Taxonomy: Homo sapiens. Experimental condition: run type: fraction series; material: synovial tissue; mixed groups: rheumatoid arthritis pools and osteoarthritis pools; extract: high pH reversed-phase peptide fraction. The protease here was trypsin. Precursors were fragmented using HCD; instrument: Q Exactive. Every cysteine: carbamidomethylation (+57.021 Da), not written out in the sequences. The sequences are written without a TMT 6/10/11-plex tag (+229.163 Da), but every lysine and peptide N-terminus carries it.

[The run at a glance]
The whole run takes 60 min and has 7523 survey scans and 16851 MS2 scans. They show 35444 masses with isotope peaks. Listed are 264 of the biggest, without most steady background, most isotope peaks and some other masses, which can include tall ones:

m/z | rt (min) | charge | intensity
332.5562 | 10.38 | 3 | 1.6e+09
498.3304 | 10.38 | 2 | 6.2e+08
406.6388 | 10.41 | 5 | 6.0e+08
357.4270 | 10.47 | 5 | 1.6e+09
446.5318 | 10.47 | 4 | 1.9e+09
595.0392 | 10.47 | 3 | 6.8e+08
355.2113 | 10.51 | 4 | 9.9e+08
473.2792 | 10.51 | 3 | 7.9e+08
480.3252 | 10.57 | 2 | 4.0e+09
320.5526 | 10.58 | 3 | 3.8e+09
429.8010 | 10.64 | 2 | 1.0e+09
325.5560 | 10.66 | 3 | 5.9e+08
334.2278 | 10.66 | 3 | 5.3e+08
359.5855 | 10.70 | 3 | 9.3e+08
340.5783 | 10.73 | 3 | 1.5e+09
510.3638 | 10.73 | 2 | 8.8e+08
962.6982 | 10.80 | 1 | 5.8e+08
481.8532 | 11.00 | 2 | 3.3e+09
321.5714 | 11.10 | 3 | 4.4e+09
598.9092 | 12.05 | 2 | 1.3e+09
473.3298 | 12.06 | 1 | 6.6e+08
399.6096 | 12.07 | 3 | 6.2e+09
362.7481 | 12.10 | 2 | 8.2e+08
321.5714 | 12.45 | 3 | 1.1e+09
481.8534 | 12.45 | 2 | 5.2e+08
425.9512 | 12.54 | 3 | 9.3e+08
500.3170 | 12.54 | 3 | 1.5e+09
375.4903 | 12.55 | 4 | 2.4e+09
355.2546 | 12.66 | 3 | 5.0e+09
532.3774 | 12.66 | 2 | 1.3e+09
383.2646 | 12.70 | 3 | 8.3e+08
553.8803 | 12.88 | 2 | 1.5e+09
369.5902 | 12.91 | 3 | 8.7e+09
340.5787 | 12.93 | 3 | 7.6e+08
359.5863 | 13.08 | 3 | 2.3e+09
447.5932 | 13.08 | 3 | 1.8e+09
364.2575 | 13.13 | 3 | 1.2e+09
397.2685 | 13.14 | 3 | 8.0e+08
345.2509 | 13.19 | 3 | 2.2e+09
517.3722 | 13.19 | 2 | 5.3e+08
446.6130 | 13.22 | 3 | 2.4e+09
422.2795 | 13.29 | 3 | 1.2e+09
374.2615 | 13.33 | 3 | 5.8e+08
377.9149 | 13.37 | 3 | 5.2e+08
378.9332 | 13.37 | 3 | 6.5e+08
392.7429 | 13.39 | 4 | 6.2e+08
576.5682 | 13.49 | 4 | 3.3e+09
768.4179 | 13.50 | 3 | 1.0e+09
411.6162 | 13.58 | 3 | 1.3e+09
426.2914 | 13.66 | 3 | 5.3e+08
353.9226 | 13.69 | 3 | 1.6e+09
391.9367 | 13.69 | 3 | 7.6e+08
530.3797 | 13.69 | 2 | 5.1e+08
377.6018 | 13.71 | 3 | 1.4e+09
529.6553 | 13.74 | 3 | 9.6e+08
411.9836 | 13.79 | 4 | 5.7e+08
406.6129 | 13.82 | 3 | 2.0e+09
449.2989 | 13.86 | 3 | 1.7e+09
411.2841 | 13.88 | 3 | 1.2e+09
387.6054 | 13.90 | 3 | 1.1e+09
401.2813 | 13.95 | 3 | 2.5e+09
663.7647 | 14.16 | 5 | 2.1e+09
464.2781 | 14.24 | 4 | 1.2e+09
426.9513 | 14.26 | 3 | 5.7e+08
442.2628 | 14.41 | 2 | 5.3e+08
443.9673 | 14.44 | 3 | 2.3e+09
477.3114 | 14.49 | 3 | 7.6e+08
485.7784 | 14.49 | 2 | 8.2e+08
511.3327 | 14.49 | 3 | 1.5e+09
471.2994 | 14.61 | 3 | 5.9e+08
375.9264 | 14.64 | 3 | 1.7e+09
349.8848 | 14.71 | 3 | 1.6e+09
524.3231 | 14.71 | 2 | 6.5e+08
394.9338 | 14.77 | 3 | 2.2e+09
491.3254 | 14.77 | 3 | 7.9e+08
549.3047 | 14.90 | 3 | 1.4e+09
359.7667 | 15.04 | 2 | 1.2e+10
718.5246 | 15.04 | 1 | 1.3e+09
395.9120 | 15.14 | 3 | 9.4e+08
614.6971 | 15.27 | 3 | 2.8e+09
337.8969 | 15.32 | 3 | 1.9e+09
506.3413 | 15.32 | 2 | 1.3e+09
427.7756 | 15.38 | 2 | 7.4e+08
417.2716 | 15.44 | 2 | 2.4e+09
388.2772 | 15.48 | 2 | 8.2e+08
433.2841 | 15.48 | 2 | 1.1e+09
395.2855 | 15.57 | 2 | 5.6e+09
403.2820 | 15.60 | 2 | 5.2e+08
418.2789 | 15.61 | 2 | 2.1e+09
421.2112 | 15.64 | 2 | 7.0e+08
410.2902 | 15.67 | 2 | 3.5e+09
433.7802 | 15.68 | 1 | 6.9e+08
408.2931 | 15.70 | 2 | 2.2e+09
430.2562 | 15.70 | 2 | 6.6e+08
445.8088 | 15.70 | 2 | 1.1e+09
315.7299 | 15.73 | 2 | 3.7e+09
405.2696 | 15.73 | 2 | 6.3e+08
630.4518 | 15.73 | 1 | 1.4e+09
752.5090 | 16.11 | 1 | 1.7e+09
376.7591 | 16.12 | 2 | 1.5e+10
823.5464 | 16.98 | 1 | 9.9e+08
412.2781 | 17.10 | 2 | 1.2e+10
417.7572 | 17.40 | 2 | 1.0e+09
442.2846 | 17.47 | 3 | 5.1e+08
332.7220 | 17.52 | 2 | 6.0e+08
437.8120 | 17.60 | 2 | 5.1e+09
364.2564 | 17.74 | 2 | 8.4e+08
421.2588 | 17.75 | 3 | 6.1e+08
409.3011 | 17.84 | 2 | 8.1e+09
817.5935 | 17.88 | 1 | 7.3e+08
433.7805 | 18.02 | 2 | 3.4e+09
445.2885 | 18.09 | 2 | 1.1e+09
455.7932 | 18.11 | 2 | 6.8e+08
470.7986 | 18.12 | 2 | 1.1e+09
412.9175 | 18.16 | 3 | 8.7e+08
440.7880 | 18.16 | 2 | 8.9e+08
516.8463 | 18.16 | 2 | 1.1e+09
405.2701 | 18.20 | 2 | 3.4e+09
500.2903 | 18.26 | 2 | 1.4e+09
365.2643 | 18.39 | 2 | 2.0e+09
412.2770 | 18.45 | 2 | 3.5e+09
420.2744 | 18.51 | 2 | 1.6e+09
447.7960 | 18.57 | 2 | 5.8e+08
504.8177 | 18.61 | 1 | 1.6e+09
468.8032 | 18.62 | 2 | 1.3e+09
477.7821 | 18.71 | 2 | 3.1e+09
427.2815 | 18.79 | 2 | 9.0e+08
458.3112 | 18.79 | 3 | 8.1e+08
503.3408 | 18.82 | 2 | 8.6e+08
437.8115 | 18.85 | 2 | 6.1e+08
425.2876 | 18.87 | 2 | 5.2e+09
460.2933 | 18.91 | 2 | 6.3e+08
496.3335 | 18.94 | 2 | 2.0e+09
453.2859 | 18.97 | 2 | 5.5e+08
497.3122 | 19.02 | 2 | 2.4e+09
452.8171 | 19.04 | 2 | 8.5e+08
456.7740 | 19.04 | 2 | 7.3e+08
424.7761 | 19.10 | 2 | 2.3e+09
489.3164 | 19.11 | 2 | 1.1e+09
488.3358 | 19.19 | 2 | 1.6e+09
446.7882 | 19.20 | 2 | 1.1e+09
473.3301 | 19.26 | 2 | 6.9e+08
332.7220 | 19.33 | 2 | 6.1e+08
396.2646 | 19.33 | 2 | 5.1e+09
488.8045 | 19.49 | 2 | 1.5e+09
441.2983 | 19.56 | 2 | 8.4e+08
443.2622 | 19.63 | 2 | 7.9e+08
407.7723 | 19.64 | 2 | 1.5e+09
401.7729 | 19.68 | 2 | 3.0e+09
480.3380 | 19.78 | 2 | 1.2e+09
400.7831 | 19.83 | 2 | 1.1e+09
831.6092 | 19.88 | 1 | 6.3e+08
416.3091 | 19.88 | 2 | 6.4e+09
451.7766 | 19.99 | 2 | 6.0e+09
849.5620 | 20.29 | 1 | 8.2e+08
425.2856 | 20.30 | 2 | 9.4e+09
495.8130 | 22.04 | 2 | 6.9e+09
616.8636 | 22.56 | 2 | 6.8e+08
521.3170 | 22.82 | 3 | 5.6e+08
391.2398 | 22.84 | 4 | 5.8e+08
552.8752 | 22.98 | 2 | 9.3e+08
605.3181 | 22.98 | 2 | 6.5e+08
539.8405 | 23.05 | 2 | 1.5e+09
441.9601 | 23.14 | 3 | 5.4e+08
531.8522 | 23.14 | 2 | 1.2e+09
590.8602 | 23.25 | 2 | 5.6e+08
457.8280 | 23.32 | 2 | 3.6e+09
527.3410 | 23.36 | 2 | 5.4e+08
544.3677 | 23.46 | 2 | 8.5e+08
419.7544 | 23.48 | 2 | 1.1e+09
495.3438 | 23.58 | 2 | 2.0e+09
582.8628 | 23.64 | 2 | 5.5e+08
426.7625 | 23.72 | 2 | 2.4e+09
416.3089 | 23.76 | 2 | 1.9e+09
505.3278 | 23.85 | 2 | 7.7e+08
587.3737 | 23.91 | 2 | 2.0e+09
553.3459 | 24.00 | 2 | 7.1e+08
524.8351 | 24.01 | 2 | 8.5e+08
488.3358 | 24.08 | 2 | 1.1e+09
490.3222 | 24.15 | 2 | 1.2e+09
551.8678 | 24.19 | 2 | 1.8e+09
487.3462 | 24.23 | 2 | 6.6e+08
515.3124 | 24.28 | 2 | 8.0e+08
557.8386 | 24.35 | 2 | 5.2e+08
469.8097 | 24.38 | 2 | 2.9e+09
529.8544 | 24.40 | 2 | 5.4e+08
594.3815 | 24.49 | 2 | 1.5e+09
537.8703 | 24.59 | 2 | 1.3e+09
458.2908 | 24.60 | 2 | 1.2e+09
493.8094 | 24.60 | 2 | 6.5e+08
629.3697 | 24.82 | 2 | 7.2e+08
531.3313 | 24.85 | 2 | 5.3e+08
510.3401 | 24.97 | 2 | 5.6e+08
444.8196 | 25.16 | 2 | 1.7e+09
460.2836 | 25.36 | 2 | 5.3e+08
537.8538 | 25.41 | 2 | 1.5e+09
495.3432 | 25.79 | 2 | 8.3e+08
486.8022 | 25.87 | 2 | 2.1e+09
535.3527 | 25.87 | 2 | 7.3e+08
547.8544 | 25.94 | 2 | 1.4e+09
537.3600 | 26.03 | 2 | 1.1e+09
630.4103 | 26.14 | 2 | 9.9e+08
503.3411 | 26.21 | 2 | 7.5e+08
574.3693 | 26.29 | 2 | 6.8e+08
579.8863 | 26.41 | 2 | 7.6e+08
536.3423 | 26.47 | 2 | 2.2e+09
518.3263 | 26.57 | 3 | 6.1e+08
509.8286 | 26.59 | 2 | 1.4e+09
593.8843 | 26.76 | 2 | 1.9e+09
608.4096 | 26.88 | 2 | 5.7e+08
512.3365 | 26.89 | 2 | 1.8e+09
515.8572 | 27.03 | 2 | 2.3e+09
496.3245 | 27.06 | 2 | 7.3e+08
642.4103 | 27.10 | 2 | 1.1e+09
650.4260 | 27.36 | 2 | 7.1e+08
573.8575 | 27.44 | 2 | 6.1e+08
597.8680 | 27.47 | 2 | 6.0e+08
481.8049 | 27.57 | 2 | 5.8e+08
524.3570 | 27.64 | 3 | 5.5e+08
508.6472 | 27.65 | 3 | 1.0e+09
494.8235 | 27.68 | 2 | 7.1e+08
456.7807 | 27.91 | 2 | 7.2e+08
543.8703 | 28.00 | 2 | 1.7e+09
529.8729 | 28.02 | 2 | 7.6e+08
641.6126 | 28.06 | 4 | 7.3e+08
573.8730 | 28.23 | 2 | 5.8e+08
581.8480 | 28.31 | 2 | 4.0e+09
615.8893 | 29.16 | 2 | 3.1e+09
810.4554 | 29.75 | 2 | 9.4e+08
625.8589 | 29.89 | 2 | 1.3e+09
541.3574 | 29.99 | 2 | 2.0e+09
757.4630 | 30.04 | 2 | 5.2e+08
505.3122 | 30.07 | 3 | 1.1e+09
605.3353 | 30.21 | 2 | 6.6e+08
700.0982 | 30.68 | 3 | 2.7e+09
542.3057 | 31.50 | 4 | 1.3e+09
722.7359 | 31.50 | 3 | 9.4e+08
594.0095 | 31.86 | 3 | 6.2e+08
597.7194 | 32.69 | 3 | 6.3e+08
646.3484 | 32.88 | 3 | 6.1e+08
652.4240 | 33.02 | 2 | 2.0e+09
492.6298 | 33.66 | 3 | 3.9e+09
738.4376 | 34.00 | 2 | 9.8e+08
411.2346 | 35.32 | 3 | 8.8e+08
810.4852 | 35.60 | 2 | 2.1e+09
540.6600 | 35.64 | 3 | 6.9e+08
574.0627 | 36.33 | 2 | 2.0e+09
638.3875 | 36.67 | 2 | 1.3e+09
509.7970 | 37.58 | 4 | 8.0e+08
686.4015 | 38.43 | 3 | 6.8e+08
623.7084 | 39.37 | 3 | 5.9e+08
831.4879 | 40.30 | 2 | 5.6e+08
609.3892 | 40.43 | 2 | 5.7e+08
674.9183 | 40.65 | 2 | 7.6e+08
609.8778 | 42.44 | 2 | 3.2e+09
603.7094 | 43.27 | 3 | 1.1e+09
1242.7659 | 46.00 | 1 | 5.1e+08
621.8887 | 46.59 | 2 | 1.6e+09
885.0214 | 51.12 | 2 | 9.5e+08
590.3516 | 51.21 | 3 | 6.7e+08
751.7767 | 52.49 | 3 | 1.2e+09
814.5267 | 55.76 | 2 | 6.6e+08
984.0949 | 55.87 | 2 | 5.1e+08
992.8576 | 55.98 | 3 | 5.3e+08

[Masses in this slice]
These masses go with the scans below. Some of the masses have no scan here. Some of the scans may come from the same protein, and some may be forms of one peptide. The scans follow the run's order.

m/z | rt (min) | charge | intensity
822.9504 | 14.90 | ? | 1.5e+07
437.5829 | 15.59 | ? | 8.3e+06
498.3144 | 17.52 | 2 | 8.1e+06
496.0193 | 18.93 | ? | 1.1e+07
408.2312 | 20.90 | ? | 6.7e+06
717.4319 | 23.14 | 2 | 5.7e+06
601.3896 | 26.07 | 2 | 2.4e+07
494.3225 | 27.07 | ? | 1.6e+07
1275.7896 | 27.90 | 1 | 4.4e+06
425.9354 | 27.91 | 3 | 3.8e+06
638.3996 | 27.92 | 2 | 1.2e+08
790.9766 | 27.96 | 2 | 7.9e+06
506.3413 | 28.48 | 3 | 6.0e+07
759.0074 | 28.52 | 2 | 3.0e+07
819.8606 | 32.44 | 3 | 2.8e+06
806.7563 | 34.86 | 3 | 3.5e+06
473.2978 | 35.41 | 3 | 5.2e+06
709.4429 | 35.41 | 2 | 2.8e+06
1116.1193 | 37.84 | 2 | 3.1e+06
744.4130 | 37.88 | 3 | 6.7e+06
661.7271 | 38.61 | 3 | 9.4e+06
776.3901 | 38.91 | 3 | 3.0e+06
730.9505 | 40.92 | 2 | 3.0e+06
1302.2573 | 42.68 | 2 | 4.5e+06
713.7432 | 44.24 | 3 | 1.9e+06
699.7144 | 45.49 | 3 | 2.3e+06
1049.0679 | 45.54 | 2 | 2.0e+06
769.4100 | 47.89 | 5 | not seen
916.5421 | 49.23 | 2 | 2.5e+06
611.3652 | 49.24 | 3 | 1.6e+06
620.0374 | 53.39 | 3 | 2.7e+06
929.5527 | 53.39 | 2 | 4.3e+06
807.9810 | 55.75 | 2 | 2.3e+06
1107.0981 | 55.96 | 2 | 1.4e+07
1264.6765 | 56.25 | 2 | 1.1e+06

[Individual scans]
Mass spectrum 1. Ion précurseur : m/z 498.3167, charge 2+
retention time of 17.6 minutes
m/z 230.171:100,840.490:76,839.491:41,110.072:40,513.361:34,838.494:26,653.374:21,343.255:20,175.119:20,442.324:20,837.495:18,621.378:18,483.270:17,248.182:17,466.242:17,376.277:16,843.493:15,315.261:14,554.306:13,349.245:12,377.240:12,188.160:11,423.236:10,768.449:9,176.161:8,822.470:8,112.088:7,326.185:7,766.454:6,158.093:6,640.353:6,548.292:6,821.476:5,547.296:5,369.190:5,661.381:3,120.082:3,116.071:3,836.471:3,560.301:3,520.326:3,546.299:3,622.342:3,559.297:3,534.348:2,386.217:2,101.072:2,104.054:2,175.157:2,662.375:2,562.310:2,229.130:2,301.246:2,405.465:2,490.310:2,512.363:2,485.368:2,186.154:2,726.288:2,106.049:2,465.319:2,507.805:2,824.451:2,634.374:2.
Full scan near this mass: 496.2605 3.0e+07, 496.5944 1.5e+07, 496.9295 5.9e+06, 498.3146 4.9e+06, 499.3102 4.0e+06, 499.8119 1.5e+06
Assignments: {"112.09": "imm(R-NH3)", "158.09": "y1-NH3", "175.12": "y1", "230.17": "whole tag", "315.26": "a1", "343.26": "b1", "369.19": "y4-NH3", "386.22": "y4", "442.32": "b2", "466.24": "y5-NH3", "483.27": "y5", "485.37": "a3", "513.36": "b3", "554.31": "y6", "653.37": "y7"}
Proposed sequence: IVAPPGGR
Confidence: 80%
Source protein: Dihydropyrimidinase-related protein 2 (DPYSL2, Q16555) (or a close relative), if the peptide is right

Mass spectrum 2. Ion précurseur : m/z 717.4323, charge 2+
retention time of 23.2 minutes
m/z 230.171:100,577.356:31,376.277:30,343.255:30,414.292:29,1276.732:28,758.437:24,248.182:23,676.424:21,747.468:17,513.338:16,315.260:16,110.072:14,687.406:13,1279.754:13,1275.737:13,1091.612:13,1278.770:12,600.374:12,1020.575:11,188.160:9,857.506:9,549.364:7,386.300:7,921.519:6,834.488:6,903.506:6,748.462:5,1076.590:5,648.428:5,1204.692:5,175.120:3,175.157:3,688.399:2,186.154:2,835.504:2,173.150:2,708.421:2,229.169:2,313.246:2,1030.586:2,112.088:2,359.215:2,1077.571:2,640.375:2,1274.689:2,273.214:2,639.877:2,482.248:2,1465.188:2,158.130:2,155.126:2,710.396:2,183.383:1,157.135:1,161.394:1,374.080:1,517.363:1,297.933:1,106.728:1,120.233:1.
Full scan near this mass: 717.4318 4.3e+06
Assignments: {"110.07": "imm(H)", "230.17": "whole tag", "315.26": "a1", "343.26": "b1", "376.28": "y1", "386.30": "a2", "414.29": "b2", "513.34": "y2", "549.36": "a3", "577.36": "b3", "600.37": "y3", "648.43": "a4", "676.42": "b4", "687.41": "y4", "708.42": "precursor-H2O^2", "747.47": "b5", "758.44": "y5", "834.49": "b6", "857.51": "y6", "903.51": "b7-H2O", "921.52": "b7", "1020.58": "y7", "1091.61": "y8"}
Proposed sequence: LAYVASSHK
Confidence: 99%
Source protein: Myosin-9 (MYH9, P35579)

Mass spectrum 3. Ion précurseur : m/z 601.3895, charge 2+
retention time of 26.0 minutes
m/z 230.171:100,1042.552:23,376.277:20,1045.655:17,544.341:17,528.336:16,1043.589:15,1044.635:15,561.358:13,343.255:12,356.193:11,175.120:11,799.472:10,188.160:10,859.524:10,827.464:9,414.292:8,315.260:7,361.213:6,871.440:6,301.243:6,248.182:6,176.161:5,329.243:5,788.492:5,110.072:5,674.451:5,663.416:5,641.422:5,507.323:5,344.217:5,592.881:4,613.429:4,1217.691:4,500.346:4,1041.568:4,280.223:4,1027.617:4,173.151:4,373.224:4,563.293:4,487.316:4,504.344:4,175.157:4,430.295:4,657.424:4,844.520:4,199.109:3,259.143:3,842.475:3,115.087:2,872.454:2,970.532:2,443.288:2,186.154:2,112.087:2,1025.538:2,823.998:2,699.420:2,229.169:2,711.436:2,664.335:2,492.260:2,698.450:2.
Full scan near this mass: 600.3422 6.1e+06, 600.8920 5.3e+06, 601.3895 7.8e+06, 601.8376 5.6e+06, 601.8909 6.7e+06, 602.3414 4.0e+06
Assignments: {"230.17": "whole tag", "315.26": "a1", "343.26": "b1", "356.19": "ANIG internal", "376.28": "y1", "414.29": "b2", "500.35": "a3", "528.34": "b3", "561.36": "y3", "592.88": "precursor-NH3^2", "613.43": "a4", "641.42": "b4", "698.45": "b5", "788.49": "y5", "859.52": "y6"}
Proposed sequence: LANIGQK
Confidence: 99%
Source protein: Argininosuccinate synthase (ASS1, P00966) (or a close relative)

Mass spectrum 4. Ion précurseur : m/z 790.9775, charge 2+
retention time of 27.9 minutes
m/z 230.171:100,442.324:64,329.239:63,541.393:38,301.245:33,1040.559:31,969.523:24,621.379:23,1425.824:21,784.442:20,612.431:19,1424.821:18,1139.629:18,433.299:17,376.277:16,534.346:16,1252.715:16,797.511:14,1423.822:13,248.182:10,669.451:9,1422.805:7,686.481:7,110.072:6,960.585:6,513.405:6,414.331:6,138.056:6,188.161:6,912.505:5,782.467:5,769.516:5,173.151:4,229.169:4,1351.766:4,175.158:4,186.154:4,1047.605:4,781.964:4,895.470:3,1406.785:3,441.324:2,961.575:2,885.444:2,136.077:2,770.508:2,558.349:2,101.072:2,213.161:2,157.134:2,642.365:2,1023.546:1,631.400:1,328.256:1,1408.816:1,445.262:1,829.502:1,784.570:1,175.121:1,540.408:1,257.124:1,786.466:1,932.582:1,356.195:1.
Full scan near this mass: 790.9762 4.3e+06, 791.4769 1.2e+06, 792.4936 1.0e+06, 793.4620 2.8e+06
Assignments: {"101.07": "imm(Q)", "136.08": "imm(Y)", "213.16": "LV internal", "230.17": "whole tag", "257.12": "AGQ internal", "301.25": "a1", "329.24": "b1", "356.20": "VAGQ internal", "376.28": "y1", "414.33": "a2", "433.30": "y2", "442.32": "b2", "534.35": "y3", "541.39": "b3", "612.43": "b4", "621.38": "y4", "669.45": "b5", "769.52": "a6", "781.96": "precursor-H2O^2", "782.47": "precursor-NH3^2", "784.44": "y5", "797.51": "b6", "895.47": "y6-NH3", "912.51": "y6", "969.52": "y7", "1040.56": "y8", "1047.61": "b8", "1139.63": "y9", "1252.72": "y10"}
Proposed sequence: VLVAGQYSTGK
Confidence: 99%
Source protein: EH domain-containing protein 2 (EHD2, Q9NZN4)

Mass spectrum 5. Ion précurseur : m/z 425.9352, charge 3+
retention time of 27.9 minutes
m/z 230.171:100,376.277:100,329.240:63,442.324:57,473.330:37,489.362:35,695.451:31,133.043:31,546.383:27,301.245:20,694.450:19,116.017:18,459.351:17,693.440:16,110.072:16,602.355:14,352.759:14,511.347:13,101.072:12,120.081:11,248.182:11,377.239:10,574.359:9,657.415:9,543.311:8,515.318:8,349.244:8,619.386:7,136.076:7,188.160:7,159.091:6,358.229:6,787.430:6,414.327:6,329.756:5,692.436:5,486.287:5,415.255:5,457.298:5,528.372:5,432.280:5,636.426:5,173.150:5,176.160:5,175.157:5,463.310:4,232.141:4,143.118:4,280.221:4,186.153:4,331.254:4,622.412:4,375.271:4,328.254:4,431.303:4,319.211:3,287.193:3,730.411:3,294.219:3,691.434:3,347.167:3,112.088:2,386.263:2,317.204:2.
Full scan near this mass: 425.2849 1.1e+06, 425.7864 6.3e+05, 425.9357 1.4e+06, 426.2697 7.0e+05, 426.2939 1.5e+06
Assignments: {"101.07": "imm(Q)", "133.04": "imm(C(cam))", "230.17": "whole tag", "301.25": "a1", "329.24": "b1", "376.28": "y1", "414.33": "a2", "442.32": "b2", "489.36": "y2", "528.37": "y3-H2O", "546.38": "y3", "574.36": "a3", "602.36": "b3", "657.42": "y4-NH3", "730.41": "b4", "787.43": "b5"}
Proposed sequence: VLCQGLK
Confidence: 99%
Source protein: Ribonuclease inhibitor (RNH1, P13489)

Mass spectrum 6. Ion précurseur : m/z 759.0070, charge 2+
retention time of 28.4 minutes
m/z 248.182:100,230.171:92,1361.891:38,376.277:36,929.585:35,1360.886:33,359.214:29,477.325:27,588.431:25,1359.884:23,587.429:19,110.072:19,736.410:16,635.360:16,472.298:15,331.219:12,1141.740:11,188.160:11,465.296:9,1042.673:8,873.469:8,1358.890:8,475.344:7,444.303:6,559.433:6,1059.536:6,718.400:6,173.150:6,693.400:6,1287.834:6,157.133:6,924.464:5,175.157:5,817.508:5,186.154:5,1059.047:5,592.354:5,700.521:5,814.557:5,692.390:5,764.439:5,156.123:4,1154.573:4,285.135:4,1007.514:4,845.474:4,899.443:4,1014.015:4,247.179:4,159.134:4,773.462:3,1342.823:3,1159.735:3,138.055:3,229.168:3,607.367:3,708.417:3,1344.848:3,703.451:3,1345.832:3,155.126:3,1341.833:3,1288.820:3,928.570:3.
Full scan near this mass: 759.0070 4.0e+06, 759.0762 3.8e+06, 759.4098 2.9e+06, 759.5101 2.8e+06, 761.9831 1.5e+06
Assignments: {"230.17": "whole tag", "376.28": "y1", "465.30": "b4^2", "475.34": "y2", "559.43": "a1", "587.43": "b1", "588.43": "y3", "700.52": "b2", "703.45": "y4", "814.56": "b3", "817.51": "y5", "929.59": "b4", "1042.67": "b5", "1141.74": "b6"}
Proposed sequence: KLNDLVK
Confidence: 99%
Source protein: EH domain-containing protein 2 (EHD2, Q9NZN4)

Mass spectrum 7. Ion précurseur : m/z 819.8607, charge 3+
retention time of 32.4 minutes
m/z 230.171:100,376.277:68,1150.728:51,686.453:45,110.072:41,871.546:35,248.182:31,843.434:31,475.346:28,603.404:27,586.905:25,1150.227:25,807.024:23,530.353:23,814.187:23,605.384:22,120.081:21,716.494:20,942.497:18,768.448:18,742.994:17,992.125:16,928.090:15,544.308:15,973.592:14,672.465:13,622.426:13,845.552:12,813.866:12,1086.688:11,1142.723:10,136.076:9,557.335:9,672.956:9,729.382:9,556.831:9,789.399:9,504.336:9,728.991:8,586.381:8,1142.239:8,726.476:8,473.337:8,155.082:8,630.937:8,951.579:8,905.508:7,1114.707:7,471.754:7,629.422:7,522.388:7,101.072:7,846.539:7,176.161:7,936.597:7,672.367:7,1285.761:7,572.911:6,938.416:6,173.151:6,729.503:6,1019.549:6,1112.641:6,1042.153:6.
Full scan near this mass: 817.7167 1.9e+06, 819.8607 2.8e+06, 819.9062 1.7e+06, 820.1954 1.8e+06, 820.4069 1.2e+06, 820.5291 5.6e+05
Assignments: {"101.07": "imm(Q)", "230.17": "whole tag", "376.28": "y1", "475.35": "y2", "522.39": "b3^2", "586.38": "y3-NH3", "586.91": "b4^2", "603.40": "y3", "622.43": "b5^2", "686.45": "b6^2", "716.49": "y4", "742.99": "b7^2", "807.02": "b8^2", "814.19": "precursor-NH3^3", "871.55": "b9^2", "928.09": "b10^2", "973.59": "y6", "992.13": "b11^2"}
Proposed sequence: KKVEAQLQELQVK
Confidence: 99%
Source protein: Myosin-9 (MYH9, P35579)

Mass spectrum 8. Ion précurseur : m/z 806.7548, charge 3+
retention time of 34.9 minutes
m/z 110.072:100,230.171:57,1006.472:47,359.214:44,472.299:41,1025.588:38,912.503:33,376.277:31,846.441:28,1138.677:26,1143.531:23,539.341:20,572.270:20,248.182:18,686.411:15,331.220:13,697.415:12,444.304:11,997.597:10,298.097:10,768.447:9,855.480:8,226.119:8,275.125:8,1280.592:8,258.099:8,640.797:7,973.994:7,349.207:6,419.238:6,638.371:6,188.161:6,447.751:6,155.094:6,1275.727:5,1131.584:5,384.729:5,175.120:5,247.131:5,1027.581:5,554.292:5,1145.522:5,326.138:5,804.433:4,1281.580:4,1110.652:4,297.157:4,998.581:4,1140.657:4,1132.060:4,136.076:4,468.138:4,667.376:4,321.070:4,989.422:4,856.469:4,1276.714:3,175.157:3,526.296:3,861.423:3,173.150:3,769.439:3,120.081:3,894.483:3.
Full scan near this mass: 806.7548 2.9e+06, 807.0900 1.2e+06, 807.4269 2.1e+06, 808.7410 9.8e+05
Assignments: {"110.07": "imm(H)", "120.08": "imm(F)", "136.08": "imm(Y)", "226.12": "PQ internal", "230.17": "whole tag", "247.13": "HH-CO internal", "275.13": "HH internal", "297.16": "PQA internal", "298.10": "HC internal", "321.07": "CC internal", "331.22": "a1", "359.21": "b1", "376.28": "y1", "444.30": "a2", "468.14": "CCF internal", "472.30": "b2", "539.34": "y2", "554.29": "PQASGL internal", "572.27": "y6^2", "638.37": "b10^2", "640.80": "y7^2", "686.41": "y3", "697.42": "b4", "768.45": "b5", "846.44": "y4", "855.48": "b6", "861.42": "y12^2", "912.50": "b7", "973.99": "y14^2", "997.60": "a8", "1006.47": "y5", "1025.59": "b8", "1138.68": "b9", "1143.53": "y6", "1275.73": "b10", "1280.59": "y7"}
Proposed sequence: ELPQASGLLHHCCFYK
Confidence: 99%
Source protein: Amine oxidase [copper-containing] 3 (AOC3, Q16853)

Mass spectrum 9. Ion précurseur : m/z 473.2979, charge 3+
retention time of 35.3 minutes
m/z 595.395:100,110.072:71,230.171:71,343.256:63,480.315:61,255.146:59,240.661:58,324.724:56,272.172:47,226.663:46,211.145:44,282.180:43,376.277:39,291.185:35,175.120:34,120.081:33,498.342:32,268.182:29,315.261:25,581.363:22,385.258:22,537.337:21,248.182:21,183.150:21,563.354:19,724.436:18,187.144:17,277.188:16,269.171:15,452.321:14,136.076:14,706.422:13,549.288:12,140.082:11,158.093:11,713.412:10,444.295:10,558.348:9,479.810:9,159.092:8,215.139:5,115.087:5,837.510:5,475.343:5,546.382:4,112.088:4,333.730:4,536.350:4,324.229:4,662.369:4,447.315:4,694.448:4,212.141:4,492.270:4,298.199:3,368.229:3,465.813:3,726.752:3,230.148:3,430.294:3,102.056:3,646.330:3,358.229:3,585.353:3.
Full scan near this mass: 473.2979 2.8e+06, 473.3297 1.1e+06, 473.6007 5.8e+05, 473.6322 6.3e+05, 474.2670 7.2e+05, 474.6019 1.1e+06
Assignments: {"102.06": "imm(E)", "110.07": "imm(H)", "112.09": "imm(R-NH3)", "158.09": "y1-NH3", "175.12": "y1", "183.15": "PL-CO internal", "187.14": "TL-CO internal", "211.15": "PL internal", "215.14": "TL internal", "230.17": "whole tag", "240.66": "b2^2", "255.15": "y2-NH3", "272.17": "y2", "282.18": "b3-H2O^2", "291.19": "b3^2", "298.20": "y5^2", "315.26": "a1", "324.23": "PLI internal", "343.26": "b1", "368.23": "y3-NH3", "385.26": "y3", "452.32": "a2", "480.32": "b2", "498.34": "y4", "563.35": "b3-H2O", "581.36": "b3", "595.40": "y5", "694.45": "b4", "706.42": "y6-H2O", "724.44": "y6"}
Proposed sequence: LHTLEPLIPR
Confidence: 99%
Source protein: Scaffold protein ILK (ILK, Q13418)

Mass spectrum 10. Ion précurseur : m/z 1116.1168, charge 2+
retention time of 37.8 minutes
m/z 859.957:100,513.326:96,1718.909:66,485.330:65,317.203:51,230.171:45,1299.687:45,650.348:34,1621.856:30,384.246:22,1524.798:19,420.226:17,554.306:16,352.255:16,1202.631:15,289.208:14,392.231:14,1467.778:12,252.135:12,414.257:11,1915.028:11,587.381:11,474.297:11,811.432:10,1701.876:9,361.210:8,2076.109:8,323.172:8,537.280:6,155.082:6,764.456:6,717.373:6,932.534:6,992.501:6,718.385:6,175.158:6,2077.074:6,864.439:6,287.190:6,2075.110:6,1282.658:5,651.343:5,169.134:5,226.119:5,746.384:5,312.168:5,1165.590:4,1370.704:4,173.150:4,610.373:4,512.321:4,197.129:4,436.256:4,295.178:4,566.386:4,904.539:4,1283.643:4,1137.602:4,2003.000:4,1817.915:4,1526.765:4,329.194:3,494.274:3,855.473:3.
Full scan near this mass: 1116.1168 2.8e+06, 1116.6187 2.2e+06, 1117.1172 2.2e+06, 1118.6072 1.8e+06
Assignments: {"155.08": "PG internal", "169.13": "PV-CO internal", "197.13": "PV internal", "226.12": "PQ internal", "230.17": "whole tag", "252.14": "PPG internal", "289.21": "a1", "312.17": "y3-NH3", "317.20": "b1", "323.17": "PGPA internal", "329.19": "y3", "414.26": "b2", "420.23": "PPGPA internal", "436.26": "PPLQ internal", "485.33": "a3", "513.33": "b3", "537.28": "y5-NH3", "554.31": "y5", "610.37": "b4", "650.35": "y11^2", "717.37": "y6", "746.38": "PPLQFY internal", "764.46": "b6", "811.43": "y15^2", "859.96": "y16^2", "864.44": "y7", "992.50": "y8", "1202.63": "y10", "1282.66": "y11-NH3", "1299.69": "y11", "1467.78": "y13", "1524.80": "y14", "1621.86": "y15", "1701.88": "y16-NH3", "1718.91": "y16", "1915.03": "y18"}
Proposed sequence: SPVPPGPAPPLQFYPQGPR
Confidence: 99%
Source protein: Amine oxidase [copper-containing] 3 (AOC3, Q16853)

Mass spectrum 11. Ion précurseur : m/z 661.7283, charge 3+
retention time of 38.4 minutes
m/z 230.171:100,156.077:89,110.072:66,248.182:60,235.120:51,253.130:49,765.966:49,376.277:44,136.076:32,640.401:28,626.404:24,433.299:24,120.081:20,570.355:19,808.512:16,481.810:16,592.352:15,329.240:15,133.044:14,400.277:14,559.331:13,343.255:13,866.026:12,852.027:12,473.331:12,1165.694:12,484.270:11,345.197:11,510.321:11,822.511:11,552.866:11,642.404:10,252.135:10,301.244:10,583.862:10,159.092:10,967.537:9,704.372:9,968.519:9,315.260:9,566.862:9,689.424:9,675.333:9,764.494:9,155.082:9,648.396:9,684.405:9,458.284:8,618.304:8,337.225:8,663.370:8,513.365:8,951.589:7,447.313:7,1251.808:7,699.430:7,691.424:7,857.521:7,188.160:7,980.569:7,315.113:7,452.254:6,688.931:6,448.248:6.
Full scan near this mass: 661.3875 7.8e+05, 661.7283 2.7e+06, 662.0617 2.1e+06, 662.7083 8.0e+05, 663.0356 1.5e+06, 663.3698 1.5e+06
Assignments: {"110.07": "imm(H)", "156.08": "y1", "230.17": "whole tag", "235.12": "y2-H2O", "252.14": "PPG internal", "253.13": "y2", "301.24": "a1", "329.24": "b1", "400.28": "b2", "452.25": "PPGIS internal", "513.37": "b3", "583.86": "b9^2", "640.40": "b10^2", "642.40": "b4", "688.93": "b11^2", "699.43": "b5", "704.37": "y7", "765.97": "b13^2", "822.51": "b14^2", "866.03": "b15^2", "951.59": "b7-NH3"}
Proposed sequence: VALEGLRPTIPPGISPH
Confidence: 99%
Source protein: Scaffold protein ILK (ILK, Q13418)

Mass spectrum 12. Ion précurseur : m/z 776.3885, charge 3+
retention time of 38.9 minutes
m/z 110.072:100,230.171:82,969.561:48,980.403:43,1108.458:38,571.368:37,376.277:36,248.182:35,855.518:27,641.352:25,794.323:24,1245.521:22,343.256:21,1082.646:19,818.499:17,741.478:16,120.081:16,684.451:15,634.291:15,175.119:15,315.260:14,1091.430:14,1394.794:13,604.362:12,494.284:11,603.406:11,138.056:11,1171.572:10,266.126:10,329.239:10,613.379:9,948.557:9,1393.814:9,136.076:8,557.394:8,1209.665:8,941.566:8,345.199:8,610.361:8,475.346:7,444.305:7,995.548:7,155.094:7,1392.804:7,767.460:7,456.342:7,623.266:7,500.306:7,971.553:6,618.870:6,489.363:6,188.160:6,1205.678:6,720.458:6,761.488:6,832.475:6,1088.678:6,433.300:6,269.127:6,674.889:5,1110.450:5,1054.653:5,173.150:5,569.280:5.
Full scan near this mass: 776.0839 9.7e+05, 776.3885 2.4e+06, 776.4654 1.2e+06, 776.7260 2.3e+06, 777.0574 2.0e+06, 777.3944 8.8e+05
Assignments: {"110.07": "imm(H)", "175.12": "y1", "230.17": "whole tag", "266.13": "HQ internal", "315.26": "a1", "343.26": "b1", "456.34": "b2", "571.37": "b3", "610.36": "b9^2", "623.27": "y10^2", "634.29": "y6", "684.45": "b4", "741.48": "b5", "794.32": "y7", "855.52": "b6", "941.57": "a7", "969.56": "b7", "980.40": "y8", "1054.65": "a8", "1082.65": "b8", "1091.43": "y9-NH3", "1108.46": "y9", "1245.52": "y10"}
Proposed sequence: ILDLGNNIHQWCGSNSNR
Confidence: 99%
Source protein: Gelsolin (GSN, P06396)

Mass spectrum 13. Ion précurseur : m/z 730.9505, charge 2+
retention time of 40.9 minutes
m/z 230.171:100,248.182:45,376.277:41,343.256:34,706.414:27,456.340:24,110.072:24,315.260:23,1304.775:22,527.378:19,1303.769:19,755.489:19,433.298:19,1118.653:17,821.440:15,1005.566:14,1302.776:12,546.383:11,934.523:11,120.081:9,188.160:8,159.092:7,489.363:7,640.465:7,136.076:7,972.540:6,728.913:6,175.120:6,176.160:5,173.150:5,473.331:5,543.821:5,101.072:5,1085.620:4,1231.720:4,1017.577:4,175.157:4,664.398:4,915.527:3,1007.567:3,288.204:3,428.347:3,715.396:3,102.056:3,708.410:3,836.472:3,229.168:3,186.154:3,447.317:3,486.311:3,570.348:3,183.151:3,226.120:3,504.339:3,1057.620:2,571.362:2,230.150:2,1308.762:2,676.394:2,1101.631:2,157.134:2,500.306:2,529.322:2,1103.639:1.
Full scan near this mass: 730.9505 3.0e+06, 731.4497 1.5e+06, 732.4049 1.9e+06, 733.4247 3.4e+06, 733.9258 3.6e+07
Assignments: {"230.17": "whole tag", "315.26": "a1", "343.26": "b1", "376.28": "y1", "428.35": "a2", "456.34": "b2", "489.36": "y2", "527.38": "b3", "546.38": "y3", "640.47": "b4", "706.41": "y4", "755.49": "b5", "821.44": "y5", "915.53": "b6", "934.52": "y6", "972.54": "b7", "1005.57": "y7", "1085.62": "b8", "1101.63": "y8-NH3", "1118.65": "y8"}
Proposed sequence: ILALDCGLK
Confidence: 99%
Source protein: Multifunctional protein CAD (CAD, P27708)

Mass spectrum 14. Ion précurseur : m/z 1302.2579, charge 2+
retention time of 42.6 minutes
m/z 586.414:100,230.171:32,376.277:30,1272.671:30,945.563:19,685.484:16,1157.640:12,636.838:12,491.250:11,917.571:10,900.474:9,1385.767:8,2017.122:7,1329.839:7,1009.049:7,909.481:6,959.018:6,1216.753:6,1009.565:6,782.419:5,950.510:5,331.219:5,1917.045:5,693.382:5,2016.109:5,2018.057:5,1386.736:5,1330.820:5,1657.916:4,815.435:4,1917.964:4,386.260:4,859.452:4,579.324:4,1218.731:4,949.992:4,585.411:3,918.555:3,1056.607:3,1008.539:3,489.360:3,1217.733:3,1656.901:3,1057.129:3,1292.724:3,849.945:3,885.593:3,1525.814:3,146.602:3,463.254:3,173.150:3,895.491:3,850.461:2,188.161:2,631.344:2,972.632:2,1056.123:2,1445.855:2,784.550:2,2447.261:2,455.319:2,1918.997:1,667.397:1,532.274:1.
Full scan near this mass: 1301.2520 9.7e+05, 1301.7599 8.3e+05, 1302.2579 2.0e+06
Assignments: {"230.17": "whole tag", "331.22": "b1", "376.28": "y1", "455.32": "PK internal", "463.25": "a2", "489.36": "y2", "491.25": "b2", "586.41": "y3", "631.34": "PFSTVV internal", "667.40": "PKPD internal", "685.48": "y4", "693.38": "b8^2", "784.55": "y5", "815.44": "b10^2", "849.95": "b11-H2O^2", "885.59": "y6", "900.47": "b12-H2O^2", "909.48": "b12^2", "917.57": "a4", "945.56": "b4", "950.51": "b13-NH3^2", "959.02": "b13^2", "972.63": "y7", "1056.12": "y15^2", "1157.64": "b6", "1216.75": "y9", "1272.67": "b7", "1329.84": "y10", "1385.77": "b8", "2016.11": "b14", "2017.12": "b14+i"}
Proposed sequence: TCPKPDDLPFSTVVPLK as its M+2 isotope
Confidence: 99%
Source protein: Beta-2-glycoprotein 1 (APOH, P02749)

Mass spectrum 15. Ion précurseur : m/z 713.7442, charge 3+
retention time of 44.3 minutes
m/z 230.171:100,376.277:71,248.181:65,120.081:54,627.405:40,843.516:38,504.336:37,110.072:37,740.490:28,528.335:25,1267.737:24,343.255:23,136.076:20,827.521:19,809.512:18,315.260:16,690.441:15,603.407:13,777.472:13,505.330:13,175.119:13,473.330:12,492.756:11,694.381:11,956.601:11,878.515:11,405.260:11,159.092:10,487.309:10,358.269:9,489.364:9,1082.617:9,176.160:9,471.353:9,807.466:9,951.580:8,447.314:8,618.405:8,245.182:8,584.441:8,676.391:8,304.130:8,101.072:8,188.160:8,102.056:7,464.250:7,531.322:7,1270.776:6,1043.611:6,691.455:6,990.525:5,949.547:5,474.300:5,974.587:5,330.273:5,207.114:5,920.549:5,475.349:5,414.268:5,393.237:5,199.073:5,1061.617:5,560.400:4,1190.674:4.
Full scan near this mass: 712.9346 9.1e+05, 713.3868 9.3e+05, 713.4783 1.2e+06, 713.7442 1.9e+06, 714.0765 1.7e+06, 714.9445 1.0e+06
Assignments: {"101.07": "imm(Q)", "102.06": "imm(E)", "120.08": "imm(F)", "230.17": "whole tag", "315.26": "a1", "343.26": "b1", "358.27": "y1-H2O", "376.28": "y1", "487.31": "y2-NH3", "504.34": "y2", "528.34": "b4", "603.41": "y3", "627.41": "b5", "690.44": "y4", "740.49": "b6", "777.47": "y5", "809.51": "b7-H2O", "827.52": "b7", "878.52": "y6", "949.55": "y7", "974.59": "b8", "1043.61": "b9-H2O", "1061.62": "b9", "1190.67": "b10"}
Proposed sequence: LGGAVLSFSEATSSVQK
Confidence: 99%
Source protein: Multifunctional protein CAD (CAD, P27708)
Looks chimeric with: IMGYIIEK, 2+, precursor 712.93. Ions: b3 531.32, y3 618.41, b4 694.38, b5 807.47, b6 920.55, y6 951.58, y7 1082.62

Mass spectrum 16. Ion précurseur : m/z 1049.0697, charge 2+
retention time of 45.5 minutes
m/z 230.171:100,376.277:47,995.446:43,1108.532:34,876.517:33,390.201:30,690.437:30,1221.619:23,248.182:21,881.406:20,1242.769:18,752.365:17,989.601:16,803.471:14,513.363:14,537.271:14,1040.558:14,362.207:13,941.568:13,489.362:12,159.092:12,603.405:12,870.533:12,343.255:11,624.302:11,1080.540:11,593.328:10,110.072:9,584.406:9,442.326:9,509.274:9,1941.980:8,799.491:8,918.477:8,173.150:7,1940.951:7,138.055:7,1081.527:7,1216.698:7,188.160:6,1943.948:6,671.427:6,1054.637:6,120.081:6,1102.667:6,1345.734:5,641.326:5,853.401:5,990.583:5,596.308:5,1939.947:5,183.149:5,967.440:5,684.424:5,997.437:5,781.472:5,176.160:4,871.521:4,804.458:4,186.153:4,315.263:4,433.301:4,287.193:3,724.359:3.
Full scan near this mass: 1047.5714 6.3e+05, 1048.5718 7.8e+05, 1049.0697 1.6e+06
Assignments: {"120.08": "imm(F)", "159.09": "imm(W)", "230.17": "whole tag", "362.21": "a1", "376.28": "y1", "390.20": "b1", "489.36": "y2", "509.27": "a2", "537.27": "b2", "596.31": "a3", "603.41": "y3", "624.30": "b3", "690.44": "y4", "752.37": "b4", "876.52": "y5", "881.41": "b5", "989.60": "y6", "995.45": "b6", "1040.56": "precursor-NH3^2", "1080.54": "a7", "1108.53": "b7", "1221.62": "b8"}
Proposed sequence: CFSQENIIWSNLK
Confidence: 99%
Source protein: Thrombospondin-4 (THBS4, P35443)

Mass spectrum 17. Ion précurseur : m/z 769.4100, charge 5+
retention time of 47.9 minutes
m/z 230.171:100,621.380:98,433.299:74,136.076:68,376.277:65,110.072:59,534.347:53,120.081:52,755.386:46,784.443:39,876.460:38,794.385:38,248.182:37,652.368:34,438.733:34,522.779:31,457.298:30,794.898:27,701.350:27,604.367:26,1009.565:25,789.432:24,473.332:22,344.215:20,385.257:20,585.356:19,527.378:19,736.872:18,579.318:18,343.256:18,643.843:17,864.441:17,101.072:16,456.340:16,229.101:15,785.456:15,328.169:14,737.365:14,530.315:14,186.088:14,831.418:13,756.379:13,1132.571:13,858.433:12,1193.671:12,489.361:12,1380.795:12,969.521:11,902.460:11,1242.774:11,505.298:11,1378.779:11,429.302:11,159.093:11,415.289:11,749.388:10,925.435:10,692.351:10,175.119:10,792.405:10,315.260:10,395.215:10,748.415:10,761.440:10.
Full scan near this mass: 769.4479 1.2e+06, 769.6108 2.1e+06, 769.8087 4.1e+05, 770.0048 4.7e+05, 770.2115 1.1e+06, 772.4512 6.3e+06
Against scan 4, this peptide measures about 2262.07 Da heavier. Shared peaks include scan 4's y1, y2, y3, y4, y5 and y7.
Assignments: {"101.07": "imm(Q)", "110.07": "imm(H)", "120.08": "imm(F)", "136.08": "imm(Y)", "186.09": "GQ internal", "229.10": "PM internal", "230.17": "whole tag", "328.17": "PMV internal", "376.28": "y1", "395.22": "b5^2", "415.29": "y2-H2O", "433.30": "y2", "438.73": "b6^2", "505.30": "b3", "522.78": "b8^2", "530.32": "DGK internal", "534.35": "y3", "579.32": "b9^2", "621.38": "y4", "643.84": "b10^2", "652.37": "b4", "692.35": "b11-H2O^2", "701.35": "b11^2", "736.87": "b12^2", "755.39": "b17^3", "784.44": "y5", "789.43": "b5", "794.39": "b13^2", "831.42": "b19^3", "864.44": "b20^3", "876.46": "b6", "925.44": "b15^2", "969.52": "y7", "1132.57": "b17^2"}
Proposed sequence: FGAFHSPALEDADFDGKPMVLVAGQYSTGK
Confidence: 99%
Source protein: EH domain-containing protein 2 (EHD2, Q9NZN4)

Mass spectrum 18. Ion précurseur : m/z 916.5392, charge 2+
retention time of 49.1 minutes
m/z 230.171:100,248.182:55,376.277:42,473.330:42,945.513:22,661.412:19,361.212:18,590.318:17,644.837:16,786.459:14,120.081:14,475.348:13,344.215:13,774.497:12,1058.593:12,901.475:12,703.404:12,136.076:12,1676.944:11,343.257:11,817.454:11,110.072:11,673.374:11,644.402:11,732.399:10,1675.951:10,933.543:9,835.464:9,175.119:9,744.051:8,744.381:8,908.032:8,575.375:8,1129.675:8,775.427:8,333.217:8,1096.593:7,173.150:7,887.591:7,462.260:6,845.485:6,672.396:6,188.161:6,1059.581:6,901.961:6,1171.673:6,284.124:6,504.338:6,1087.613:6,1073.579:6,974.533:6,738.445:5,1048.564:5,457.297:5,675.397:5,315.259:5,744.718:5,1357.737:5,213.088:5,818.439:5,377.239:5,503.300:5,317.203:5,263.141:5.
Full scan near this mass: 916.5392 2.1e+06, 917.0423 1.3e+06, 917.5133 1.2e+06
Assignments: {"230.17": "whole tag", "333.22": "a1", "361.21": "b1", "376.28": "y1", "462.26": "b2", "475.35": "y2", "590.32": "b3", "661.41": "y4", "703.40": "b4", "774.50": "y5", "817.45": "b5", "887.59": "y6", "908.03": "precursor-NH3^2", "945.51": "b6", "1058.59": "b7", "1129.68": "y8", "1171.67": "b8", "1357.74": "b10"}
Proposed sequence: MTQLNQLLGEVK
Confidence: 99%
Source protein: Thrombospondin-4 (THBS4, P35443)

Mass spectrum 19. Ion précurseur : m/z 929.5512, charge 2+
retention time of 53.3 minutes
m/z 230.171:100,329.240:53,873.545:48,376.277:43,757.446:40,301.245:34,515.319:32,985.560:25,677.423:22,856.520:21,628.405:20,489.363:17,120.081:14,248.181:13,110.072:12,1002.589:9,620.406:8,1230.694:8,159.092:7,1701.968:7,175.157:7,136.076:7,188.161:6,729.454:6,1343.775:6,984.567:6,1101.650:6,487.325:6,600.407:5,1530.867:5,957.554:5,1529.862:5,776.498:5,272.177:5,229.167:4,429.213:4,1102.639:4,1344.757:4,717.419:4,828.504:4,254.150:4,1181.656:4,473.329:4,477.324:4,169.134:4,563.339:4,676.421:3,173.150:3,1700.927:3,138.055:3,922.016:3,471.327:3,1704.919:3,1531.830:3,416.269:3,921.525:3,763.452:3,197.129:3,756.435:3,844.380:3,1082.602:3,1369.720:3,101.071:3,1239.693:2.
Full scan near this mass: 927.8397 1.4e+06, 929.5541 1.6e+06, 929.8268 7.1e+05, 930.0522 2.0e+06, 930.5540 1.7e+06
Assignments: {"159.09": "imm(W)", "169.13": "PV-CO internal", "197.13": "PV internal", "230.17": "whole tag", "254.15": "PVG internal", "301.25": "a1", "329.24": "b1", "376.28": "y1", "429.21": "WLE internal", "487.33": "a2", "489.36": "y2", "515.32": "b2", "600.41": "a3", "620.41": "y3", "628.41": "b3", "677.42": "y4", "729.45": "a4", "756.44": "y11-H2O^2", "757.45": "b4", "776.50": "y5", "856.52": "b5", "873.55": "y6", "984.57": "y7-H2O", "985.56": "b6", "1002.59": "y7", "1082.60": "b7", "1101.65": "y8", "1230.69": "y9", "1343.78": "y10", "1369.72": "b10", "1529.86": "y11", "1530.87": "y11+i"}
Proposed sequence: VWLEVEPVGMLK
Confidence: 99%
Source protein: Cell surface glycoprotein MUC18 (MCAM, P43121)

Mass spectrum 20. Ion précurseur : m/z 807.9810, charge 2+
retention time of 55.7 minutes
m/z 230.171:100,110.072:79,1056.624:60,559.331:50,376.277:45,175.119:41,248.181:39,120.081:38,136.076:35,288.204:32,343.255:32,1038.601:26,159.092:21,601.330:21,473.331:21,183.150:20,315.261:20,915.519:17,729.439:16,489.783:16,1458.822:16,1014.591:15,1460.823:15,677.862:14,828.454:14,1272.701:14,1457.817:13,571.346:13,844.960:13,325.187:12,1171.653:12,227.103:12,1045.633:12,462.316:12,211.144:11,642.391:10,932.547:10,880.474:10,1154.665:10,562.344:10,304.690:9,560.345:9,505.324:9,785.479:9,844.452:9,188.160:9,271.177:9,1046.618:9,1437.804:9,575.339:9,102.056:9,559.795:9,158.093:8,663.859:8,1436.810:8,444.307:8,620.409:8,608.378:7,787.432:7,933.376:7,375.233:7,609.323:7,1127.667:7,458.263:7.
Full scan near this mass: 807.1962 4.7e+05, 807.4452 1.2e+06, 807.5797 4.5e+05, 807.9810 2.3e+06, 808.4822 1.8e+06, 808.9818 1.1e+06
Assignments: {"102.06": "imm(E)", "158.09": "y1-NH3", "159.09": "imm(W)", "175.12": "y1", "230.17": "whole tag", "271.18": "y2-NH3", "288.20": "y2", "315.26": "a1", "343.26": "b1", "444.31": "b2", "559.33": "b3", "729.44": "b5", "915.52": "b6", "1014.59": "b7", "1056.62": "y9", "1127.67": "b8", "1171.65": "y10", "1272.70": "y11"}
Proposed sequence: LTN(deam)GIWVLAELR
Confidence: 99%
Source protein: AP-1 complex subunit beta-1 (AP1B1, Q10567)

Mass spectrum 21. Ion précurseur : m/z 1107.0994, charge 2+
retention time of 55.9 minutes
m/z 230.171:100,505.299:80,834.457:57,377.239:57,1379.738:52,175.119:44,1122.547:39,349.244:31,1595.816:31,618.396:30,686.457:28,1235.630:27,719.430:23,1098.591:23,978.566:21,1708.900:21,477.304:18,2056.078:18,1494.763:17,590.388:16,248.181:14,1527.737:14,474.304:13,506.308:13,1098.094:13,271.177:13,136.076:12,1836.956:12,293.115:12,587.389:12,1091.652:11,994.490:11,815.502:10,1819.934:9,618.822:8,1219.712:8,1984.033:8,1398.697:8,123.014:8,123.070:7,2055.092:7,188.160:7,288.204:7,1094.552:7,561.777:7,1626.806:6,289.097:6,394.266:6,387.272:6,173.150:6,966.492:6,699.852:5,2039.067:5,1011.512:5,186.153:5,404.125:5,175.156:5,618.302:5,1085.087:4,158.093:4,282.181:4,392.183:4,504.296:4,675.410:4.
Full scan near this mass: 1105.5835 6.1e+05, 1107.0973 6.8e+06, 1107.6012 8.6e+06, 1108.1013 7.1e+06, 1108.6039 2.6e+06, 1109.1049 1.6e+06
Assignments: {"136.08": "imm(Y)", "158.09": "y1-NH3", "175.12": "y1", "230.17": "whole tag", "271.18": "y2-NH3", "288.20": "y2", "289.10": "CQ internal", "293.12": "YE internal", "349.24": "a1", "377.24": "b1", "387.27": "y3", "392.18": "YEV internal", "404.13": "DCQ internal", "474.30": "y4", "477.30": "a2", "505.30": "b2", "587.39": "y5", "590.39": "a3", "686.46": "y6", "719.43": "b4", "815.50": "y7", "834.46": "b5", "966.49": "a6", "978.57": "y8", "994.49": "b6", "1091.65": "y9", "1094.55": "a7", "1098.09": "precursor-H2O^2", "1098.59": "precursor-NH3^2", "1122.55": "b7", "1219.71": "y10", "1235.63": "b8", "1379.74": "y11", "1398.70": "b9", "1494.76": "y12", "1527.74": "b10", "1595.82": "y13", "1626.81": "b11", "1708.90": "y14", "1819.93": "y15-NH3", "1836.96": "y15", "2039.07": "b15"}
Proposed sequence: FQLTDCQIYEVLSVIR
Confidence: 99%
Source protein: Dihydropyrimidinase-related protein 2 (DPYSL2, Q16555)

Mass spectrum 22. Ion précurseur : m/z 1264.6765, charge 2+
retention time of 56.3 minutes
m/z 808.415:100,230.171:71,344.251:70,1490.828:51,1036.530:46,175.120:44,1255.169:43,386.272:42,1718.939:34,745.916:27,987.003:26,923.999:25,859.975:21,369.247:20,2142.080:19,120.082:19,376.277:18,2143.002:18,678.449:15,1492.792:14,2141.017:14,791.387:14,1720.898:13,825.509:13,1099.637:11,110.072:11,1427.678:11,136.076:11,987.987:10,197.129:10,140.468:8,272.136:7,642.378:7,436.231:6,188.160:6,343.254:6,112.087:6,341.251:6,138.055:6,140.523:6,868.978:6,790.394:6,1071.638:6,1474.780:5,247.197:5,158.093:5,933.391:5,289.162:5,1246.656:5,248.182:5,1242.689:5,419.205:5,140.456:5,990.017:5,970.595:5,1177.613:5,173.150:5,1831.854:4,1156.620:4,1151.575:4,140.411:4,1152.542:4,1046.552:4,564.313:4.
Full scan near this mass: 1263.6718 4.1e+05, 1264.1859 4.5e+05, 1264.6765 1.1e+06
Assignments: {"112.09": "imm(R-NH3)", "120.08": "imm(F)", "136.08": "imm(Y)", "158.09": "y1-NH3", "175.12": "y1", "197.13": "PV internal", "230.17": "whole tag", "272.14": "y2-NH3", "289.16": "y2", "386.27": "b1", "419.21": "y3-NH3", "436.23": "y3", "678.45": "b4-NH3", "745.92": "b10^2", "791.39": "y6-NH3", "808.42": "y6", "825.51": "b5-NH3", "859.98": "b12^2", "924.00": "b13^2", "970.60": "b6", "1036.53": "y8", "1099.64": "b7", "1255.17": "precursor-NH3^2", "1427.68": "y11", "1490.83": "b10", "1718.94": "b12", "1831.85": "y14"}
Proposed sequence: RPVLFQEYLDIDQMIFNR as its M+2 isotope
Confidence: 99%
Source protein: Amine oxidase [copper-containing] 3 (AOC3, Q16853)

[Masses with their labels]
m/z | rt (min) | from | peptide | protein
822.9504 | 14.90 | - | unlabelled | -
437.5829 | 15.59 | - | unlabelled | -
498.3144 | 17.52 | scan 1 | IVAPPGGR (uncertain) | DPYSL2 (or a close relative), if the peptide is right
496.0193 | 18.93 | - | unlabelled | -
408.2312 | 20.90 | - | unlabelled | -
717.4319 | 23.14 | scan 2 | LAYVASSHK | MYH9
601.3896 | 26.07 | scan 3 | LANIGQK | ASS1 (or a close relative)
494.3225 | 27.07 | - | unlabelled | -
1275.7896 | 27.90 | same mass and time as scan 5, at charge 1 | VLCQGLK | RNH1
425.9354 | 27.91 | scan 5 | VLCQGLK | RNH1
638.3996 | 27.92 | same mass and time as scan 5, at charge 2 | VLCQGLK | RNH1
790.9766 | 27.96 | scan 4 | VLVAGQYSTGK | EHD2
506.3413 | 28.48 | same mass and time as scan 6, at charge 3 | KLNDLVK | EHD2
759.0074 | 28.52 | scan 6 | KLNDLVK | EHD2
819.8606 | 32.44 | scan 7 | KKVEAQLQELQVK | MYH9
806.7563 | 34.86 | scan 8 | ELPQASGLLHHCCFYK | AOC3
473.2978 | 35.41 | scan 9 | LHTLEPLIPR | ILK
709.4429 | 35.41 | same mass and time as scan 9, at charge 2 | LHTLEPLIPR | ILK
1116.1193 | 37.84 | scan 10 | SPVPPGPAPPLQFYPQGPR | AOC3
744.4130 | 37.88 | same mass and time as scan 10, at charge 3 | SPVPPGPAPPLQFYPQGPR | AOC3
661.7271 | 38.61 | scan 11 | VALEGLRPTIPPGISPH | ILK
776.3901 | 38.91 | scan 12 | ILDLGNNIHQWCGSNSNR | GSN
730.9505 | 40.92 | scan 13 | ILALDCGLK | CAD
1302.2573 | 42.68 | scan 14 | TCPKPDDLPFSTVVPLK as its M+2 isotope | APOH
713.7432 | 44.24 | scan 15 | LGGAVLSFSEATSSVQK | CAD
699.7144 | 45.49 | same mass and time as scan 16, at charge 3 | CFSQENIIWSNLK | THBS4
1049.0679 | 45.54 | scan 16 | CFSQENIIWSNLK | THBS4
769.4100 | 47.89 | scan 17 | FGAFHSPALEDADFDGKPMVLVAGQYSTGK | EHD2
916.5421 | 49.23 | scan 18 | MTQLNQLLGEVK | THBS4
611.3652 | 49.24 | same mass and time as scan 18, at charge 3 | MTQLNQLLGEVK | THBS4
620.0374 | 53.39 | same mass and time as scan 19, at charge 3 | VWLEVEPVGMLK | MCAM
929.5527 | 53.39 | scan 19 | VWLEVEPVGMLK | MCAM
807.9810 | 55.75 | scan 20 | LTN(deam)GIWVLAELR | AP1B1
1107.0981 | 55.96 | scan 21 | FQLTDCQIYEVLSVIR | DPYSL2
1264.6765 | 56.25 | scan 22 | RPVLFQEYLDIDQMIFNR as its M+2 isotope | AOC3

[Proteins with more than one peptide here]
- Scans 2 and 7: 2 peptides of Myosin-9 (MYH9, P35579). These scans cover residues 191-199 and 1248-1260 of its 1960 residues.
- Scans 4, 6 and 17: 3 peptides of EH domain-containing protein 2 (EHD2, Q9NZN4). These scans cover residues 42-71 and 293-299 of its 543 residues.
- Scans 8, 10 and 22: 3 peptides of Amine oxidase [copper-containing] 3 (AOC3, Q16853). These scans cover residues 169-202 and 304-322 of its 763 residues.
- Scans 9 and 11: 2 peptides of Scaffold protein ILK (ILK, Q13418). These scans cover residues 308-317 and 404-420 of its 452 residues.
- Scans 13 and 15: 2 peptides of Multifunctional protein CAD (CAD, P27708). These scans cover residues 178-186 and 1987-2003 of its 2225 residues.
- Scans 16 and 18: 2 peptides of Thrombospondin-4 (THBS4, P35443). These scans cover residues 227-238 and 925-937 of its 961 residues.